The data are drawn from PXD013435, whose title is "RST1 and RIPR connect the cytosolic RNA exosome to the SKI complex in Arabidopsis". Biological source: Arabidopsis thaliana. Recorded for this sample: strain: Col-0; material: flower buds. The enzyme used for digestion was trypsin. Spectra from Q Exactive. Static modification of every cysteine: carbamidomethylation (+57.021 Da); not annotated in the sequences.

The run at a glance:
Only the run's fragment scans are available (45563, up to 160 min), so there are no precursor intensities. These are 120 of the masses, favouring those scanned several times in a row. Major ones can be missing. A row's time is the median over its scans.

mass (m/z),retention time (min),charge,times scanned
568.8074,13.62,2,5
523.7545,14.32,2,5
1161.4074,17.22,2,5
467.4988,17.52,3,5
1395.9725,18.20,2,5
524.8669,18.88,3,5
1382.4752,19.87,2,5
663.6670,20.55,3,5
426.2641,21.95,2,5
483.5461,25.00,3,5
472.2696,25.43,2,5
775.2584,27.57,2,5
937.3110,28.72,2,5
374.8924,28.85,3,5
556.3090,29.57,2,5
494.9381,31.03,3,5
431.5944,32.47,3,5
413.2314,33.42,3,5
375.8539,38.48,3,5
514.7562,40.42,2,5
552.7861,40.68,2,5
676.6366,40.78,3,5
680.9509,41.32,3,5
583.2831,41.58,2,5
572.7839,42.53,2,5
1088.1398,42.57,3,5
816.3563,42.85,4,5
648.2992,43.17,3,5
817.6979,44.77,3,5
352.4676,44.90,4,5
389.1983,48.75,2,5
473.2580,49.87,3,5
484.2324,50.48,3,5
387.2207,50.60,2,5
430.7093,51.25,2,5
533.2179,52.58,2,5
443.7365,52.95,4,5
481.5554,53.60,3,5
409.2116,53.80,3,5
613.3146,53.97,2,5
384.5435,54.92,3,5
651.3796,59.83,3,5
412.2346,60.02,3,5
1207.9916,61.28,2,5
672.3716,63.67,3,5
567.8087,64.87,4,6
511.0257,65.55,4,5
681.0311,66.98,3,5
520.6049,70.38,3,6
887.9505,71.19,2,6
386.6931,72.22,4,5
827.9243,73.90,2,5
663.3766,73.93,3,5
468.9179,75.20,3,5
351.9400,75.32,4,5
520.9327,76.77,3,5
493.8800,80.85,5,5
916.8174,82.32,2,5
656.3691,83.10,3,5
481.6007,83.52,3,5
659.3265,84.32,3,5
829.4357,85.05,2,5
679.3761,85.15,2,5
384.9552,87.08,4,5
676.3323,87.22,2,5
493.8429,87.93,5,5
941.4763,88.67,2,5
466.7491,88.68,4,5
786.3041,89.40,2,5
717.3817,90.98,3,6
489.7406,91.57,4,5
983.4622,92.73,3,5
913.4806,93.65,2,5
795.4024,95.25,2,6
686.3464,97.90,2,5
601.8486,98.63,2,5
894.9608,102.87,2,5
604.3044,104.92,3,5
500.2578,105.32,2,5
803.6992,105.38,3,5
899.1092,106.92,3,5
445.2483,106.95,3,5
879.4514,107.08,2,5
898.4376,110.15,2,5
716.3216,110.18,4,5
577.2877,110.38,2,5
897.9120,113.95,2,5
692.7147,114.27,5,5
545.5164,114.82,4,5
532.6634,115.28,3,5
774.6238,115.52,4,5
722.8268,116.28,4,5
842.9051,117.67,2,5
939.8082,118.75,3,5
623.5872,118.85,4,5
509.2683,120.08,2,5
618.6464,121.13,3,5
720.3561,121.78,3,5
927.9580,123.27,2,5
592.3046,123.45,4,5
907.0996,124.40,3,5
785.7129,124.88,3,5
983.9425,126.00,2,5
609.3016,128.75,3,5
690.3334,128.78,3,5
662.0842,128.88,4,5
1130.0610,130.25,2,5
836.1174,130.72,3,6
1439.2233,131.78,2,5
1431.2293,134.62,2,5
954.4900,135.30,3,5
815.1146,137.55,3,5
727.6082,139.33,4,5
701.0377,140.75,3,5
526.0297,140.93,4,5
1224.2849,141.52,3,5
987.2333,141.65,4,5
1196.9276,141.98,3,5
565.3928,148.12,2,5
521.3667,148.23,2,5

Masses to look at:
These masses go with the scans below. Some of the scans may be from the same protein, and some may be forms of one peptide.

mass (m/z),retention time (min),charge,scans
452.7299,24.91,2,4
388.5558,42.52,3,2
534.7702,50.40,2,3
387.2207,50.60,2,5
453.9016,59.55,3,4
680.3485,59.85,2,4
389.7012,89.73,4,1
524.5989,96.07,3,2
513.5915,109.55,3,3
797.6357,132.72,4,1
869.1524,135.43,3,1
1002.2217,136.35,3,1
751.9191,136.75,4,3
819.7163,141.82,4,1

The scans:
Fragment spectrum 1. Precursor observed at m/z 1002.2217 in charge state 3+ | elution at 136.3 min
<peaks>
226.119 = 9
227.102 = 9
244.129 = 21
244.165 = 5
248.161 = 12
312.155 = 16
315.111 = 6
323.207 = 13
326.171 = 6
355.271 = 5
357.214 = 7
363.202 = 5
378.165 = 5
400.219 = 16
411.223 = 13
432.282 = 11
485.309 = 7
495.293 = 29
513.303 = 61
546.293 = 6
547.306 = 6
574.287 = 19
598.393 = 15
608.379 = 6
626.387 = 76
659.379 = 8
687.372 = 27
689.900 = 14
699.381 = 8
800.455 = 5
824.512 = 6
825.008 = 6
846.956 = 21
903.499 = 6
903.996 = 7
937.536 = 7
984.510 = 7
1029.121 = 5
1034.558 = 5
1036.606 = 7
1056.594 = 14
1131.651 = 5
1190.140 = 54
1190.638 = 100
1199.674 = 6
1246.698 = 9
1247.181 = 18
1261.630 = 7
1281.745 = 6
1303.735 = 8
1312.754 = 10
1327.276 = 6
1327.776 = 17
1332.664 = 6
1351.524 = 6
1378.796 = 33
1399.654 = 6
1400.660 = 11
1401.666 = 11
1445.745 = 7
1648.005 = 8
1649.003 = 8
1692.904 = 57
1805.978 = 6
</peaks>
Annotation:
227.102	int(PE)
244.129	a3
248.161	y2
312.155	int(PVD)
315.111	int(PGC)
323.207	int(PPK)
355.271	int(KLI)
357.214	int(DKL)
378.165	int(DVY)
400.219	b4
411.223	int(PVDV)
432.282	y4
485.309	a5
495.293	b5-H2O
513.303	b5
547.306	y5
574.287	int(PVDVY)
598.393	a6
608.379	b6-H2O
626.387	b6
687.372	int(PVDVYL)
689.900	y13++
846.956	y16++
903.499	y17++
903.996	y17++ isotope
937.536	b9
1034.558	y19++
1036.606	b10
1056.594	y10
1190.140	y22++
1190.638	y22++ isotope
1199.674	b11
1281.745	y12
1312.754	b12
1378.796	y13
1692.904	y16
1805.978	y17
Proposed sequence: GVDKLIPVDVYLPGCPPKPEAVIDAITK
Chance of being right: 90%

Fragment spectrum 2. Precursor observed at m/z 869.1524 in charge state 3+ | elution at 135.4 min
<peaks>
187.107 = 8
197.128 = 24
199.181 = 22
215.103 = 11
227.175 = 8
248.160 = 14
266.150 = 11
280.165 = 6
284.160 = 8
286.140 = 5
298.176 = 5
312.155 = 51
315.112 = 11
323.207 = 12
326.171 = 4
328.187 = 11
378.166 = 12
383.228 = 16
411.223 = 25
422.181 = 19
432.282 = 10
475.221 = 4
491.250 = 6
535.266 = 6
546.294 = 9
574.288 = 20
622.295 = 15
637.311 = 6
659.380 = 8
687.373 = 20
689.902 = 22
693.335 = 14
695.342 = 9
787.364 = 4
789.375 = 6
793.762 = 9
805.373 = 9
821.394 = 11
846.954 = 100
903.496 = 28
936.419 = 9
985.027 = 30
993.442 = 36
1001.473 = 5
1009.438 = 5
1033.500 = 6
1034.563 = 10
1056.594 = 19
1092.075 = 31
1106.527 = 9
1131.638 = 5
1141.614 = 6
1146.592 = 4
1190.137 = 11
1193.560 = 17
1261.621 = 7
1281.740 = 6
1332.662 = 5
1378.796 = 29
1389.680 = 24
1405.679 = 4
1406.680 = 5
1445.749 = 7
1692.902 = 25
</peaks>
Against scan 1, this peptide measures about 399.21 Da lighter. The peaks in common include that scan's y12, y13, y13++, y16, y16++, y17++, y19++ and y22++. Shifted by that mass: scan 1's b6 to 227.175 (b2 here).
Annotation:
187.107	int(VD-CO)
197.128	int(PV)
199.181	a2
215.103	int(VD)
227.175	b2
248.160	y2
312.155	int(PVD)
315.112	int(PGC)
323.207	int(PPK)
328.187	int(VID)
378.166	int(DVY)
411.223	int(PVDV)
432.282	y4
491.250	int(DVYL)
574.288	int(PVDVY)
637.311	int(PGCPPK)
687.373	int(PVDVYL)
689.902	y13++
793.762	y22+++
846.954	y16++
903.496	y17++
985.027	y18++
1034.563	y19++
1056.594	y10
1092.075	y20++
1141.614	y21++
1190.137	y22++
1281.740	y12
1378.796	y13
1692.902	y16
Proposed sequence: LIPVDVYLPGCPPKPEAVIDAITK
Chance of being right: 99%

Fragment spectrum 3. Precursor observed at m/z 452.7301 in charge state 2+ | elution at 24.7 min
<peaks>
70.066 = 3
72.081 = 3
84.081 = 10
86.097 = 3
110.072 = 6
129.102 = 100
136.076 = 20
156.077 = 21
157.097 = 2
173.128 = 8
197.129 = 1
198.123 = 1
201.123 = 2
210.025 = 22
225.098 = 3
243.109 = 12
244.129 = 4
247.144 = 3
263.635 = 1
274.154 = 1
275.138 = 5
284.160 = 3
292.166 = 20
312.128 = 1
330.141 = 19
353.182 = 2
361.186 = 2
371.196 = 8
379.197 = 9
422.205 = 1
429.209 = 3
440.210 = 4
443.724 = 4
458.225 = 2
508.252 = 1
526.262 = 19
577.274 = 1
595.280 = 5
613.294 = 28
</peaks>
Annotation:
70.066	Imm-P
72.081	Imm-V
84.081	Imm-K-NH3
110.072	Imm-H
136.076	Imm-Y
156.077	y1
197.129	int(PV)
225.098	y2-H2O
243.109	y2
263.635	y5++
274.154	b2-H2O
275.138	b2-NH3
284.160	int(SPV)
292.166	b2
312.128	y3-H2O
330.141	y3
361.186	b3-H2O
371.196	y7++
379.197	b3
429.209	y4
443.724	precursor-H2O++
508.252	y5-H2O
526.262	y5
595.280	y6-H2O
613.294	y6
Proposed sequence: YKSPVSSH
Chance of being right: 99%

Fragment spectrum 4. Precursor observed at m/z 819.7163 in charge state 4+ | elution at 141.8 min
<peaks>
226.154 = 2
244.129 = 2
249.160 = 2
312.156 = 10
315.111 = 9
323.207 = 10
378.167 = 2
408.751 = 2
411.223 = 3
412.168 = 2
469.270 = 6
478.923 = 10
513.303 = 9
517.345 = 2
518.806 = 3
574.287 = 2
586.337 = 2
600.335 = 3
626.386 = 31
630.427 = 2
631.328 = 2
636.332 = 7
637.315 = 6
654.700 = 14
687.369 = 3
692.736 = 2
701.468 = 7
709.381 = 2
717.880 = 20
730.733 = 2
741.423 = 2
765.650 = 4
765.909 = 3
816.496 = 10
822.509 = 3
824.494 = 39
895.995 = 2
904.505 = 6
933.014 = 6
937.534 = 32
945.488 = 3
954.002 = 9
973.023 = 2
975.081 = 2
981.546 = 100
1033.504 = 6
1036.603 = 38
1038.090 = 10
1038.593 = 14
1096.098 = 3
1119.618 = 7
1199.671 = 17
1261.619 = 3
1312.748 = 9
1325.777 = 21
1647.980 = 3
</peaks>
Annotation:
226.154	int(PK)
244.129	a3
312.156	int(PVD)
315.111	int(PGC)
323.207	int(PPK)
378.167	int(DVY)
408.751	y7++
411.223	int(PVDV)
469.270	b9++
513.303	b5
517.345	y4
518.806	b10++
574.287	int(PVDVY)
600.335	b11++
626.386	b6
630.427	y5
637.315	int(PGCPPK)
654.700	y18+++
687.369	int(PVDVYL)
701.468	y6
816.496	y7
822.509	b8
824.494	y15++
895.995	y16-NH3++
904.505	y16++
933.014	y17++
937.534	b9
973.023	y18-NH3++
981.546	y18++
1036.603	b10
1038.090	y19++
1038.593	y19++ isotope
1119.618	y20++
1199.671	b11
1312.748	b12
1325.777	y12
1647.980	y15
Proposed sequence: GVDKLIPVDVYLPGCPPKPEAVIDAITKLR picked at isotope +2
Chance of being right: 99%

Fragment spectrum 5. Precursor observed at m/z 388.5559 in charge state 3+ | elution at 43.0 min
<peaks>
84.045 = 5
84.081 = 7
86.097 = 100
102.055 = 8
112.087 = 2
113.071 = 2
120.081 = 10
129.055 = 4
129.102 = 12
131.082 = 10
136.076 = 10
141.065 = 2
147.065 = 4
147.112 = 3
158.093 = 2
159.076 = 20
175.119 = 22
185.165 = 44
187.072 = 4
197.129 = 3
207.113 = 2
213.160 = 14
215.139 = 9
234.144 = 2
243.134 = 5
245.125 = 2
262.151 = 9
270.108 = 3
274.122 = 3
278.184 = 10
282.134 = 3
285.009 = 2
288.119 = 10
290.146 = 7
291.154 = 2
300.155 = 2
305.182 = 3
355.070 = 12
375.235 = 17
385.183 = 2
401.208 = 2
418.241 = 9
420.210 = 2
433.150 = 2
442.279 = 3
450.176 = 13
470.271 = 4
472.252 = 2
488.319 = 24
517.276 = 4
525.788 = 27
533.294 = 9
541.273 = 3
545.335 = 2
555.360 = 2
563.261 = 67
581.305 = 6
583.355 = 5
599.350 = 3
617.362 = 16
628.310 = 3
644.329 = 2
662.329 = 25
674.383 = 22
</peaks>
Annotation:
84.045	Imm-E-H2O
84.081	Imm-K-NH3
86.097	Imm-L/I
102.055	Imm-E
112.087	Imm-R-NH3
136.076	Imm-Y
158.093	y1-NH3
175.119	y1
290.146	y2
291.154	y4++
418.241	y3
442.279	a4
470.271	b4
517.276	y8-NH3++
525.788	y8++
555.360	a5
581.305	y4
583.355	b5
Proposed sequence: IAREIYKDR
Chance of being right: 99%

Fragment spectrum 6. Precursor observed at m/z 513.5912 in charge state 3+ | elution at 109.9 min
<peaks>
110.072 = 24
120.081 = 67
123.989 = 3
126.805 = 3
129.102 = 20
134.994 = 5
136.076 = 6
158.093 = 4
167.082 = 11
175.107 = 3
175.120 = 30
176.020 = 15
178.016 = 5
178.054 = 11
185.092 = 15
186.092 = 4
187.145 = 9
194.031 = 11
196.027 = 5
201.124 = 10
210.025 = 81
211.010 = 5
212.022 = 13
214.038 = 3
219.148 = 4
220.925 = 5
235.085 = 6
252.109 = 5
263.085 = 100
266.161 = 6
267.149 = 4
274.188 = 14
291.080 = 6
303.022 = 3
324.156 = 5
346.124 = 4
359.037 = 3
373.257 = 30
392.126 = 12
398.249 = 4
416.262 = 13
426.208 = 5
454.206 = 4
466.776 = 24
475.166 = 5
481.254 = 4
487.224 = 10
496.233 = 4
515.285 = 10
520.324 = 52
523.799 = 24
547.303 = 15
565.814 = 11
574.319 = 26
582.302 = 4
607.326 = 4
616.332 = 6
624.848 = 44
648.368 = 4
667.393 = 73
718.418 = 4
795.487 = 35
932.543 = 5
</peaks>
Annotation: no assignments
Proposed sequence: unidentified

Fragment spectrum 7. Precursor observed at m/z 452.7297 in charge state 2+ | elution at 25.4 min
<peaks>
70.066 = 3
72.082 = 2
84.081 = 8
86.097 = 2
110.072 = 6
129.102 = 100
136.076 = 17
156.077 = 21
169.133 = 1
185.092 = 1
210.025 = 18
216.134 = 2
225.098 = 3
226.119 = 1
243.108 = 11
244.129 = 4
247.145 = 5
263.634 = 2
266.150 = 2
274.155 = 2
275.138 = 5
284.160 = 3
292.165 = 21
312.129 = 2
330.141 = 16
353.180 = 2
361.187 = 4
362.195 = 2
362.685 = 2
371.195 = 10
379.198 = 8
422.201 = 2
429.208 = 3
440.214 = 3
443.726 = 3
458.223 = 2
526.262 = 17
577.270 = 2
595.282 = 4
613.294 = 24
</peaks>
Same precursor as scan 3. Shared peaks include scan 3's y1, y2, y3, y4, y5, y5++, y6 and y7++.
Annotation:
70.066	Imm-P
72.082	Imm-V
84.081	Imm-K-NH3
110.072	Imm-H
136.076	Imm-Y
156.077	y1
185.092	int(SP)
216.134	int(KS)
225.098	y2-H2O
243.108	y2
263.634	y5++
266.150	int(SPV-H2O)
274.155	b2-H2O
275.138	b2-NH3
284.160	int(SPV)
292.165	b2
312.129	y3-H2O
330.141	y3
361.187	b3-H2O
362.195	y7-H2O++
362.685	y7-NH3++
371.195	y7++
379.198	b3
429.208	y4
443.726	precursor-H2O++
526.262	y5
595.282	y6-H2O
613.294	y6
Proposed sequence: YKSPVSSH
Chance of being right: 99%

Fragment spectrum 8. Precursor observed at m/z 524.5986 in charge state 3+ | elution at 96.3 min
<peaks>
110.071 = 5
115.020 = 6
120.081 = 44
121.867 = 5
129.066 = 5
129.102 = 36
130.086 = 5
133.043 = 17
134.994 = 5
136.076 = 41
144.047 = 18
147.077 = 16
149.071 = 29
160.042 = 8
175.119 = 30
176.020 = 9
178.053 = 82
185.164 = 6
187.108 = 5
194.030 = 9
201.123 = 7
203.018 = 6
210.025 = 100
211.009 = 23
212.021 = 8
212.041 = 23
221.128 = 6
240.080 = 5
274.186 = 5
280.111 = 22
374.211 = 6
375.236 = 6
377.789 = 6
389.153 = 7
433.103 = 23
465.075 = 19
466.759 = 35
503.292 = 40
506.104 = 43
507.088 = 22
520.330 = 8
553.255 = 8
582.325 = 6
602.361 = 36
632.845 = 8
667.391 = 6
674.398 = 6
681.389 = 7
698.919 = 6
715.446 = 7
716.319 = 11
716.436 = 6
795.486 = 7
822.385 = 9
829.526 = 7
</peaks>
Annotation:
110.071	Imm-H
120.081	Imm-F
133.043	a1
175.119	y1
274.186	y2
280.111	a2
389.153	b6++
503.292	y4-NH3
520.330	y4
582.325	y9++
632.845	y10++
667.391	y5
795.486	y6
Proposed sequence: CFTTNH[+15.9949]KFFVVR
Chance of being right: 70%

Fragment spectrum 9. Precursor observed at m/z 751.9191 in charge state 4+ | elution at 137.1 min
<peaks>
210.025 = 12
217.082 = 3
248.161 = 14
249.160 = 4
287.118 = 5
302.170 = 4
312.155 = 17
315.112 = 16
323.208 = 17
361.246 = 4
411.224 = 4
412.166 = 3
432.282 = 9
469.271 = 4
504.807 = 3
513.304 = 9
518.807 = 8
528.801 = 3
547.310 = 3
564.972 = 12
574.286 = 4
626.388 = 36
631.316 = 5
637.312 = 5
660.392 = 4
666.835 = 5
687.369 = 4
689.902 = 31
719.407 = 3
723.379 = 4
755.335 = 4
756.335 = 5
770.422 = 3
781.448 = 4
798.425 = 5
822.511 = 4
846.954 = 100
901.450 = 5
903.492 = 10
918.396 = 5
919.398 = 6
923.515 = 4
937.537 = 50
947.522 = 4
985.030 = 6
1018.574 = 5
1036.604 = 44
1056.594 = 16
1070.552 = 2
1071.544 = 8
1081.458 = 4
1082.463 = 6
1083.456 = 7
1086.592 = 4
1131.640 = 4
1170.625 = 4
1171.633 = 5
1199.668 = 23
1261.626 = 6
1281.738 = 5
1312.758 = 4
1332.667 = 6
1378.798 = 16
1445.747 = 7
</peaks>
Same neutral mass as scan 1, in a different charge state. The peaks in common include scan 1's y4, y5, y10, y12, y13, y13++, y16++ and y17++.
Annotation:
248.161	y2
312.155	int(PVD)
315.112	int(PGC)
323.208	int(PPK)
361.246	y3
411.224	int(PVDV)
412.166	int(PGCP)
432.282	y4
469.271	b9++
513.304	b5
518.807	b10++
528.801	y10++
547.310	y5
564.972	y16+++
574.286	int(PVDVY)
626.388	b6
637.312	int(PGCPPK)
660.392	y6
687.369	int(PVDVYL)
689.902	y13++
798.425	y15++
822.511	b8
846.954	y16++
903.492	y17++
937.537	b9
985.030	y18++
1036.604	b10
1056.594	y10
1199.668	b11
1281.738	y12
1312.758	b12
1378.798	y13
Proposed sequence: GVDKLIPVDVYLPGCPPKPEAVIDAITK
Chance of being right: 99%

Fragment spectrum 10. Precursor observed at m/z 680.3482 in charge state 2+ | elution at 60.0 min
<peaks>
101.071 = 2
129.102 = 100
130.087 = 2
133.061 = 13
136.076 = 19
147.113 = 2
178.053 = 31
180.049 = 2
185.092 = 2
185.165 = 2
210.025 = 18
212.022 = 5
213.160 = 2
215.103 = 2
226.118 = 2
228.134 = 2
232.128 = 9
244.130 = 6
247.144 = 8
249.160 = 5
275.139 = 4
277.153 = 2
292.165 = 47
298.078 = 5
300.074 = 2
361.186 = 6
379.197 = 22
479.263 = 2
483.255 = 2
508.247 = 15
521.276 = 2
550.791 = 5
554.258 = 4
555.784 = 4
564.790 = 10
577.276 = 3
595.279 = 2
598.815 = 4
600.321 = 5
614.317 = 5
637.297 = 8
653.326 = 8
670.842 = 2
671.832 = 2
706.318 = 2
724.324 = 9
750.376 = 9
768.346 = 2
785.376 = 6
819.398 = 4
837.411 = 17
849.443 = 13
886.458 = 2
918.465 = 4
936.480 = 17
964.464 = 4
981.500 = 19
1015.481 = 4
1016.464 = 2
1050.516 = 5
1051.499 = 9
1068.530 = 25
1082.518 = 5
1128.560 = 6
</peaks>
Compared with scan 3, the neutral mass is about 455.24 Da heavier. Shared peaks include that scan's b2 and b3. Shifted by that mass, divided by the ion's charge: scan 3's y3 to 785.376 (y7 here), y5 to 981.500 (y9 here), y6 to 1068.530 (y10 here), y7++ to 598.815 (y11++ here).
Annotation:
133.061	y1
136.076	Imm-Y
185.092	int(SP)
185.165	int(LV-CO)
213.160	int(LV)
215.103	y2-NH3
232.128	y2
275.139	b2-NH3
292.165	b2
361.186	b3-H2O
379.197	b3
479.263	int(HELV)
508.247	b9++
555.784	b10-H2O++
564.790	b10++
598.815	y11++
614.317	b11++
637.297	int(PVSSHE)
671.832	precursor-NH3++
768.346	y7-NH3
785.376	y7
964.464	y9-NH3
981.500	y9
1015.481	b9
1050.516	y10-H2O
1051.499	y10-NH3
1068.530	y10
1128.560	b10
Proposed sequence: YKSPVSSHELVN
Chance of being right: 99%

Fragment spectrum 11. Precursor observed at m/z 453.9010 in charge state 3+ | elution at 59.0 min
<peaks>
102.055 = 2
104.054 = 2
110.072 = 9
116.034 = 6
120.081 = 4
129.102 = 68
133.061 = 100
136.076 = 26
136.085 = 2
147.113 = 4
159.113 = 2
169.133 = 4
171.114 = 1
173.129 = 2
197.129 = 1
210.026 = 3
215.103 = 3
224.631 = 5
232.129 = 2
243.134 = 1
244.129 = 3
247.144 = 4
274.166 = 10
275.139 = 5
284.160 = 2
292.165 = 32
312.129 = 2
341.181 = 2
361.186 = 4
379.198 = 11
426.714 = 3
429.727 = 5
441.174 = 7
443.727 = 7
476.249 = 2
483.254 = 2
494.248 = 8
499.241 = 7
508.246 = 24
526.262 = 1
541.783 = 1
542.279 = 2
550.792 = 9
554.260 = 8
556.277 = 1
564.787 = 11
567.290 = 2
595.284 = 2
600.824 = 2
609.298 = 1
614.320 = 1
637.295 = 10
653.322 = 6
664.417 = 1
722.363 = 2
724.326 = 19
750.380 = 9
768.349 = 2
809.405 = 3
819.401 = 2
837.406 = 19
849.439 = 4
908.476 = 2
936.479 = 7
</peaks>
The same neutral mass as scan 10, in a different charge state. Recurring here: scan 10's b2, b3, b9++, b10++, b11++, y1 and y2.
Annotation:
102.055	Imm-E
110.072	Imm-H
116.034	y1-NH3
133.061	y1
136.076	Imm-Y
169.133	int(PV-CO)
197.129	int(PV)
215.103	y2-NH3
232.129	y2
243.134	int(EL)
275.139	b2-NH3
284.160	int(SPV)
292.165	b2
312.129	int(SSH)
361.186	b3-H2O
379.198	b3
441.174	int(SSHE)
443.727	b8++
476.249	b4
499.241	b9-H2O++
508.246	b9++
526.262	y10-NH3++
556.277	b10-NH3++
564.787	b10++
614.320	b11++
637.295	int(PVSSHE)
768.349	y7-NH3
Proposed sequence: YKSPVSSHELVN
Chance of being right: 99%

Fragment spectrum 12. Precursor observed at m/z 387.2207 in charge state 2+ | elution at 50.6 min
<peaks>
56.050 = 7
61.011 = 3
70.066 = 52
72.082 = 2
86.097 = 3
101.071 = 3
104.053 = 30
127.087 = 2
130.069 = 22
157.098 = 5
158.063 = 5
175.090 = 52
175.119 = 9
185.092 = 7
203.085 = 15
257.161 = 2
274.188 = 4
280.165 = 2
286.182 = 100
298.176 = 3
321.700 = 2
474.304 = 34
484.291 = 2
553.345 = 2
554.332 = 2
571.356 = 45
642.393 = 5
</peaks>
Annotation:
70.066	Imm-P
72.082	Imm-V
86.097	Imm-L/I
104.053	Imm-M
157.098	int(PS-CO)
175.090	a2
175.119	y1
185.092	int(PS)
203.085	b2
257.161	y2-NH3
274.188	y2
280.165	int(PSL-H2O)
286.182	y5++
298.176	int(PSL)
321.700	y6++
474.304	y4
553.345	y5-H2O
554.332	y5-NH3
571.356	y5
642.393	y6
Proposed sequence: MAPSLVR
Chance of being right: 99%

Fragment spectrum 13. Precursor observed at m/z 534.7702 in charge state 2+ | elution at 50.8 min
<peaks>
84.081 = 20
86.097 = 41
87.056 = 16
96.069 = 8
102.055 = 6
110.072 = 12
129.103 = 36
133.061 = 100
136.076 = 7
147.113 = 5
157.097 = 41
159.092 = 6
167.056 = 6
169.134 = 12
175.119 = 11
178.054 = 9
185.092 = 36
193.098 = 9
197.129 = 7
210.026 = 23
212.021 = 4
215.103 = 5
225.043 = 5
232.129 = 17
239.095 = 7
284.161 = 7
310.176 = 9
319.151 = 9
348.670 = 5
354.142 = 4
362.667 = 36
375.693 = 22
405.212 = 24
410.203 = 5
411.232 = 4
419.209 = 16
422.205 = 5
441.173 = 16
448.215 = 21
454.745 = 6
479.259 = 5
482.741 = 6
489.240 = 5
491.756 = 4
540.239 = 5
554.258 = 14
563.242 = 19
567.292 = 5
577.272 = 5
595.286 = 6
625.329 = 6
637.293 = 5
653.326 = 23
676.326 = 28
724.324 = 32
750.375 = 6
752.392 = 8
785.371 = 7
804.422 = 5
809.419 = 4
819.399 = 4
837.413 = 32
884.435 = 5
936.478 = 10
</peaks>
Compared with scan 11, this peptide measures about 291.16 Da lighter. Recurring here: scan 11's y1 and y2. Moved by the same mass, divided by the ion's charge: that scan's b4 to 185.092 (b2 here), b9++ to 362.667 (b7++ here), b10++ to 419.209 (b8++ here).
Annotation:
86.097	Imm-L/I
87.056	Imm-N
102.055	Imm-E
110.072	Imm-H
133.061	y1
157.097	a2
169.134	int(PV-CO)
185.092	b2
197.129	int(PV)
215.103	y2-NH3
232.129	y2
284.161	b3
354.142	int(SHE)
362.667	b7++
410.203	b8-H2O++
419.209	b8++
441.173	int(SSHE)
479.259	int(HELV)
482.741	y9-NH3++
567.292	a6
577.272	b6-H2O
595.286	b6
637.293	int(PVSSHE)
724.324	b7
809.419	a8
819.399	b8-H2O
837.413	b8
936.478	b9
Proposed sequence: SPVSSHELVN
Chance of being right: 99%

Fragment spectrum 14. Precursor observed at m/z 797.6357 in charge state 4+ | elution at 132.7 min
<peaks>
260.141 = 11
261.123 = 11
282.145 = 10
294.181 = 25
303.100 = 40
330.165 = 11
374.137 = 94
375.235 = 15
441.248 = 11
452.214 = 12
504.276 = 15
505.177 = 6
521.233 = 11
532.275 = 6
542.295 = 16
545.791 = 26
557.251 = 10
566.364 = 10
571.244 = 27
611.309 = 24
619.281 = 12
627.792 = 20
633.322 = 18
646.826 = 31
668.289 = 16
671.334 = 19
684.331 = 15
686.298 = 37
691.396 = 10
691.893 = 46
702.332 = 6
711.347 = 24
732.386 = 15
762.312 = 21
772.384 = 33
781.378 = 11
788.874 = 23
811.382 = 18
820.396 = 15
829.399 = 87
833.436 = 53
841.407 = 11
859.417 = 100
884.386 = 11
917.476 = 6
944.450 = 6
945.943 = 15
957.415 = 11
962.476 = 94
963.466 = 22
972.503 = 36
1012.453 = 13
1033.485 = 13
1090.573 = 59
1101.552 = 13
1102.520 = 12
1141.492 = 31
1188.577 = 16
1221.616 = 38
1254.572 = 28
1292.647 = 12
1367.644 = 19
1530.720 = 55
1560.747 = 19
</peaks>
Annotation:
261.123	int(YP)
282.145	int(PPS)
294.181	y2
330.165	int(SEI)
441.248	y3
542.295	y4
571.244	b10++
619.281	b11-NH3++
627.792	b11++
671.334	y5
684.331	b12++
772.384	y6
820.396	y15-H2O++
829.399	y15++
841.407	y7-H2O
859.417	y7
884.386	b8
972.503	y8
1012.453	b9
1101.552	y9
1141.492	b10
1188.577	y10
1254.572	b11
1367.644	b12
1530.720	b13
1560.747	y14
Proposed sequence: SPHIGNYDQELLYPPSSTSEISTETFFK
Chance of being right: 99%

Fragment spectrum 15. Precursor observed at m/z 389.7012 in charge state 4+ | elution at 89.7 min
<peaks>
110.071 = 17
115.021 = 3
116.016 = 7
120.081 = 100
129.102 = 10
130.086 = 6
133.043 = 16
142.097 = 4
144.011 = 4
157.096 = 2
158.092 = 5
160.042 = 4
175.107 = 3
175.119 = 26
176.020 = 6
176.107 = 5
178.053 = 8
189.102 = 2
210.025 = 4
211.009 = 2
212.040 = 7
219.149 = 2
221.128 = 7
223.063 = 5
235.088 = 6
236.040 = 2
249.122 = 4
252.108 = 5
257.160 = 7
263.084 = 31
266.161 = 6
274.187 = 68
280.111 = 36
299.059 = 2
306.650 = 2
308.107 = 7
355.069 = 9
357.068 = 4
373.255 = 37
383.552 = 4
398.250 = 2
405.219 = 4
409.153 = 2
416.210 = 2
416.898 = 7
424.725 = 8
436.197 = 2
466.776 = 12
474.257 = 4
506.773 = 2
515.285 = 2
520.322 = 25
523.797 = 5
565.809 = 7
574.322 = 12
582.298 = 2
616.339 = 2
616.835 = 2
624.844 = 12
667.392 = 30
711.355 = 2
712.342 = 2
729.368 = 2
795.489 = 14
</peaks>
Annotation:
110.071	Imm-H
120.081	Imm-F
133.043	a1
158.092	y1-NH3
175.119	y1
221.128	int(FT-CO)
249.122	int(FT)
252.108	int(NH)
257.160	y2-NH3
266.161	int(HK)
274.187	y2
280.111	a2
308.107	b2
373.255	y3
398.250	y6++
409.153	b3
416.898	y10+++
436.197	b7-H2O++
466.776	y7++
515.285	y8-NH3++
520.322	y4
523.797	y8++
565.809	y9-NH3++
574.322	y9++
624.844	y10++
667.392	y5
795.489	y6
Proposed sequence: CFTTNHKFFVVR
Chance of being right: 99%

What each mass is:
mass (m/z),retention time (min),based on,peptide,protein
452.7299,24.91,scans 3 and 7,YKSPVSSH,ndhK
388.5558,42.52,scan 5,IAREIYKDR,ndhK
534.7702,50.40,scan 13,SPVSSHELVN,ndhK
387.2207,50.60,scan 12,MAPSLVR,ndhK
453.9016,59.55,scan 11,YKSPVSSHELVN,ndhK
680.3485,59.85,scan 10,YKSPVSSHELVN,ndhK
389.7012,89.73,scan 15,CFTTNHKFFVVR,ndhK
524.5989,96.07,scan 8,CFTTNH[+15.9949]KFFVVR (uncertain),"ndhK, if the peptide is right"
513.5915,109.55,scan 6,unlabelled,-
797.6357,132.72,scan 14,SPHIGNYDQELLYPPSSTSEISTETFFK,ndhK
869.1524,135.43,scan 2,LIPVDVYLPGCPPKPEAVIDAITK,ndhK
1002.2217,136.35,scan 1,GVDKLIPVDVYLPGCPPKPEAVIDAITK,ndhK
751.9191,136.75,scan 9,GVDKLIPVDVYLPGCPPKPEAVIDAITK,ndhK
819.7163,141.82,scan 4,GVDKLIPVDVYLPGCPPKPEAVIDAITKLR picked at isotope +2,ndhK

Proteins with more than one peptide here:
- Scans 1, 2, 3, 4, 5, 7, 9, 10, 11, 12, 13, 14 and 15: 10 peptides of NAD(P)H-quinone oxidoreductase subunit K, chloroplastic (ndhK, P56756). These scans cover residues 85-91, 125-154, 157-165 and 174-225 of its 225 residues. Scan 8 may belong here too.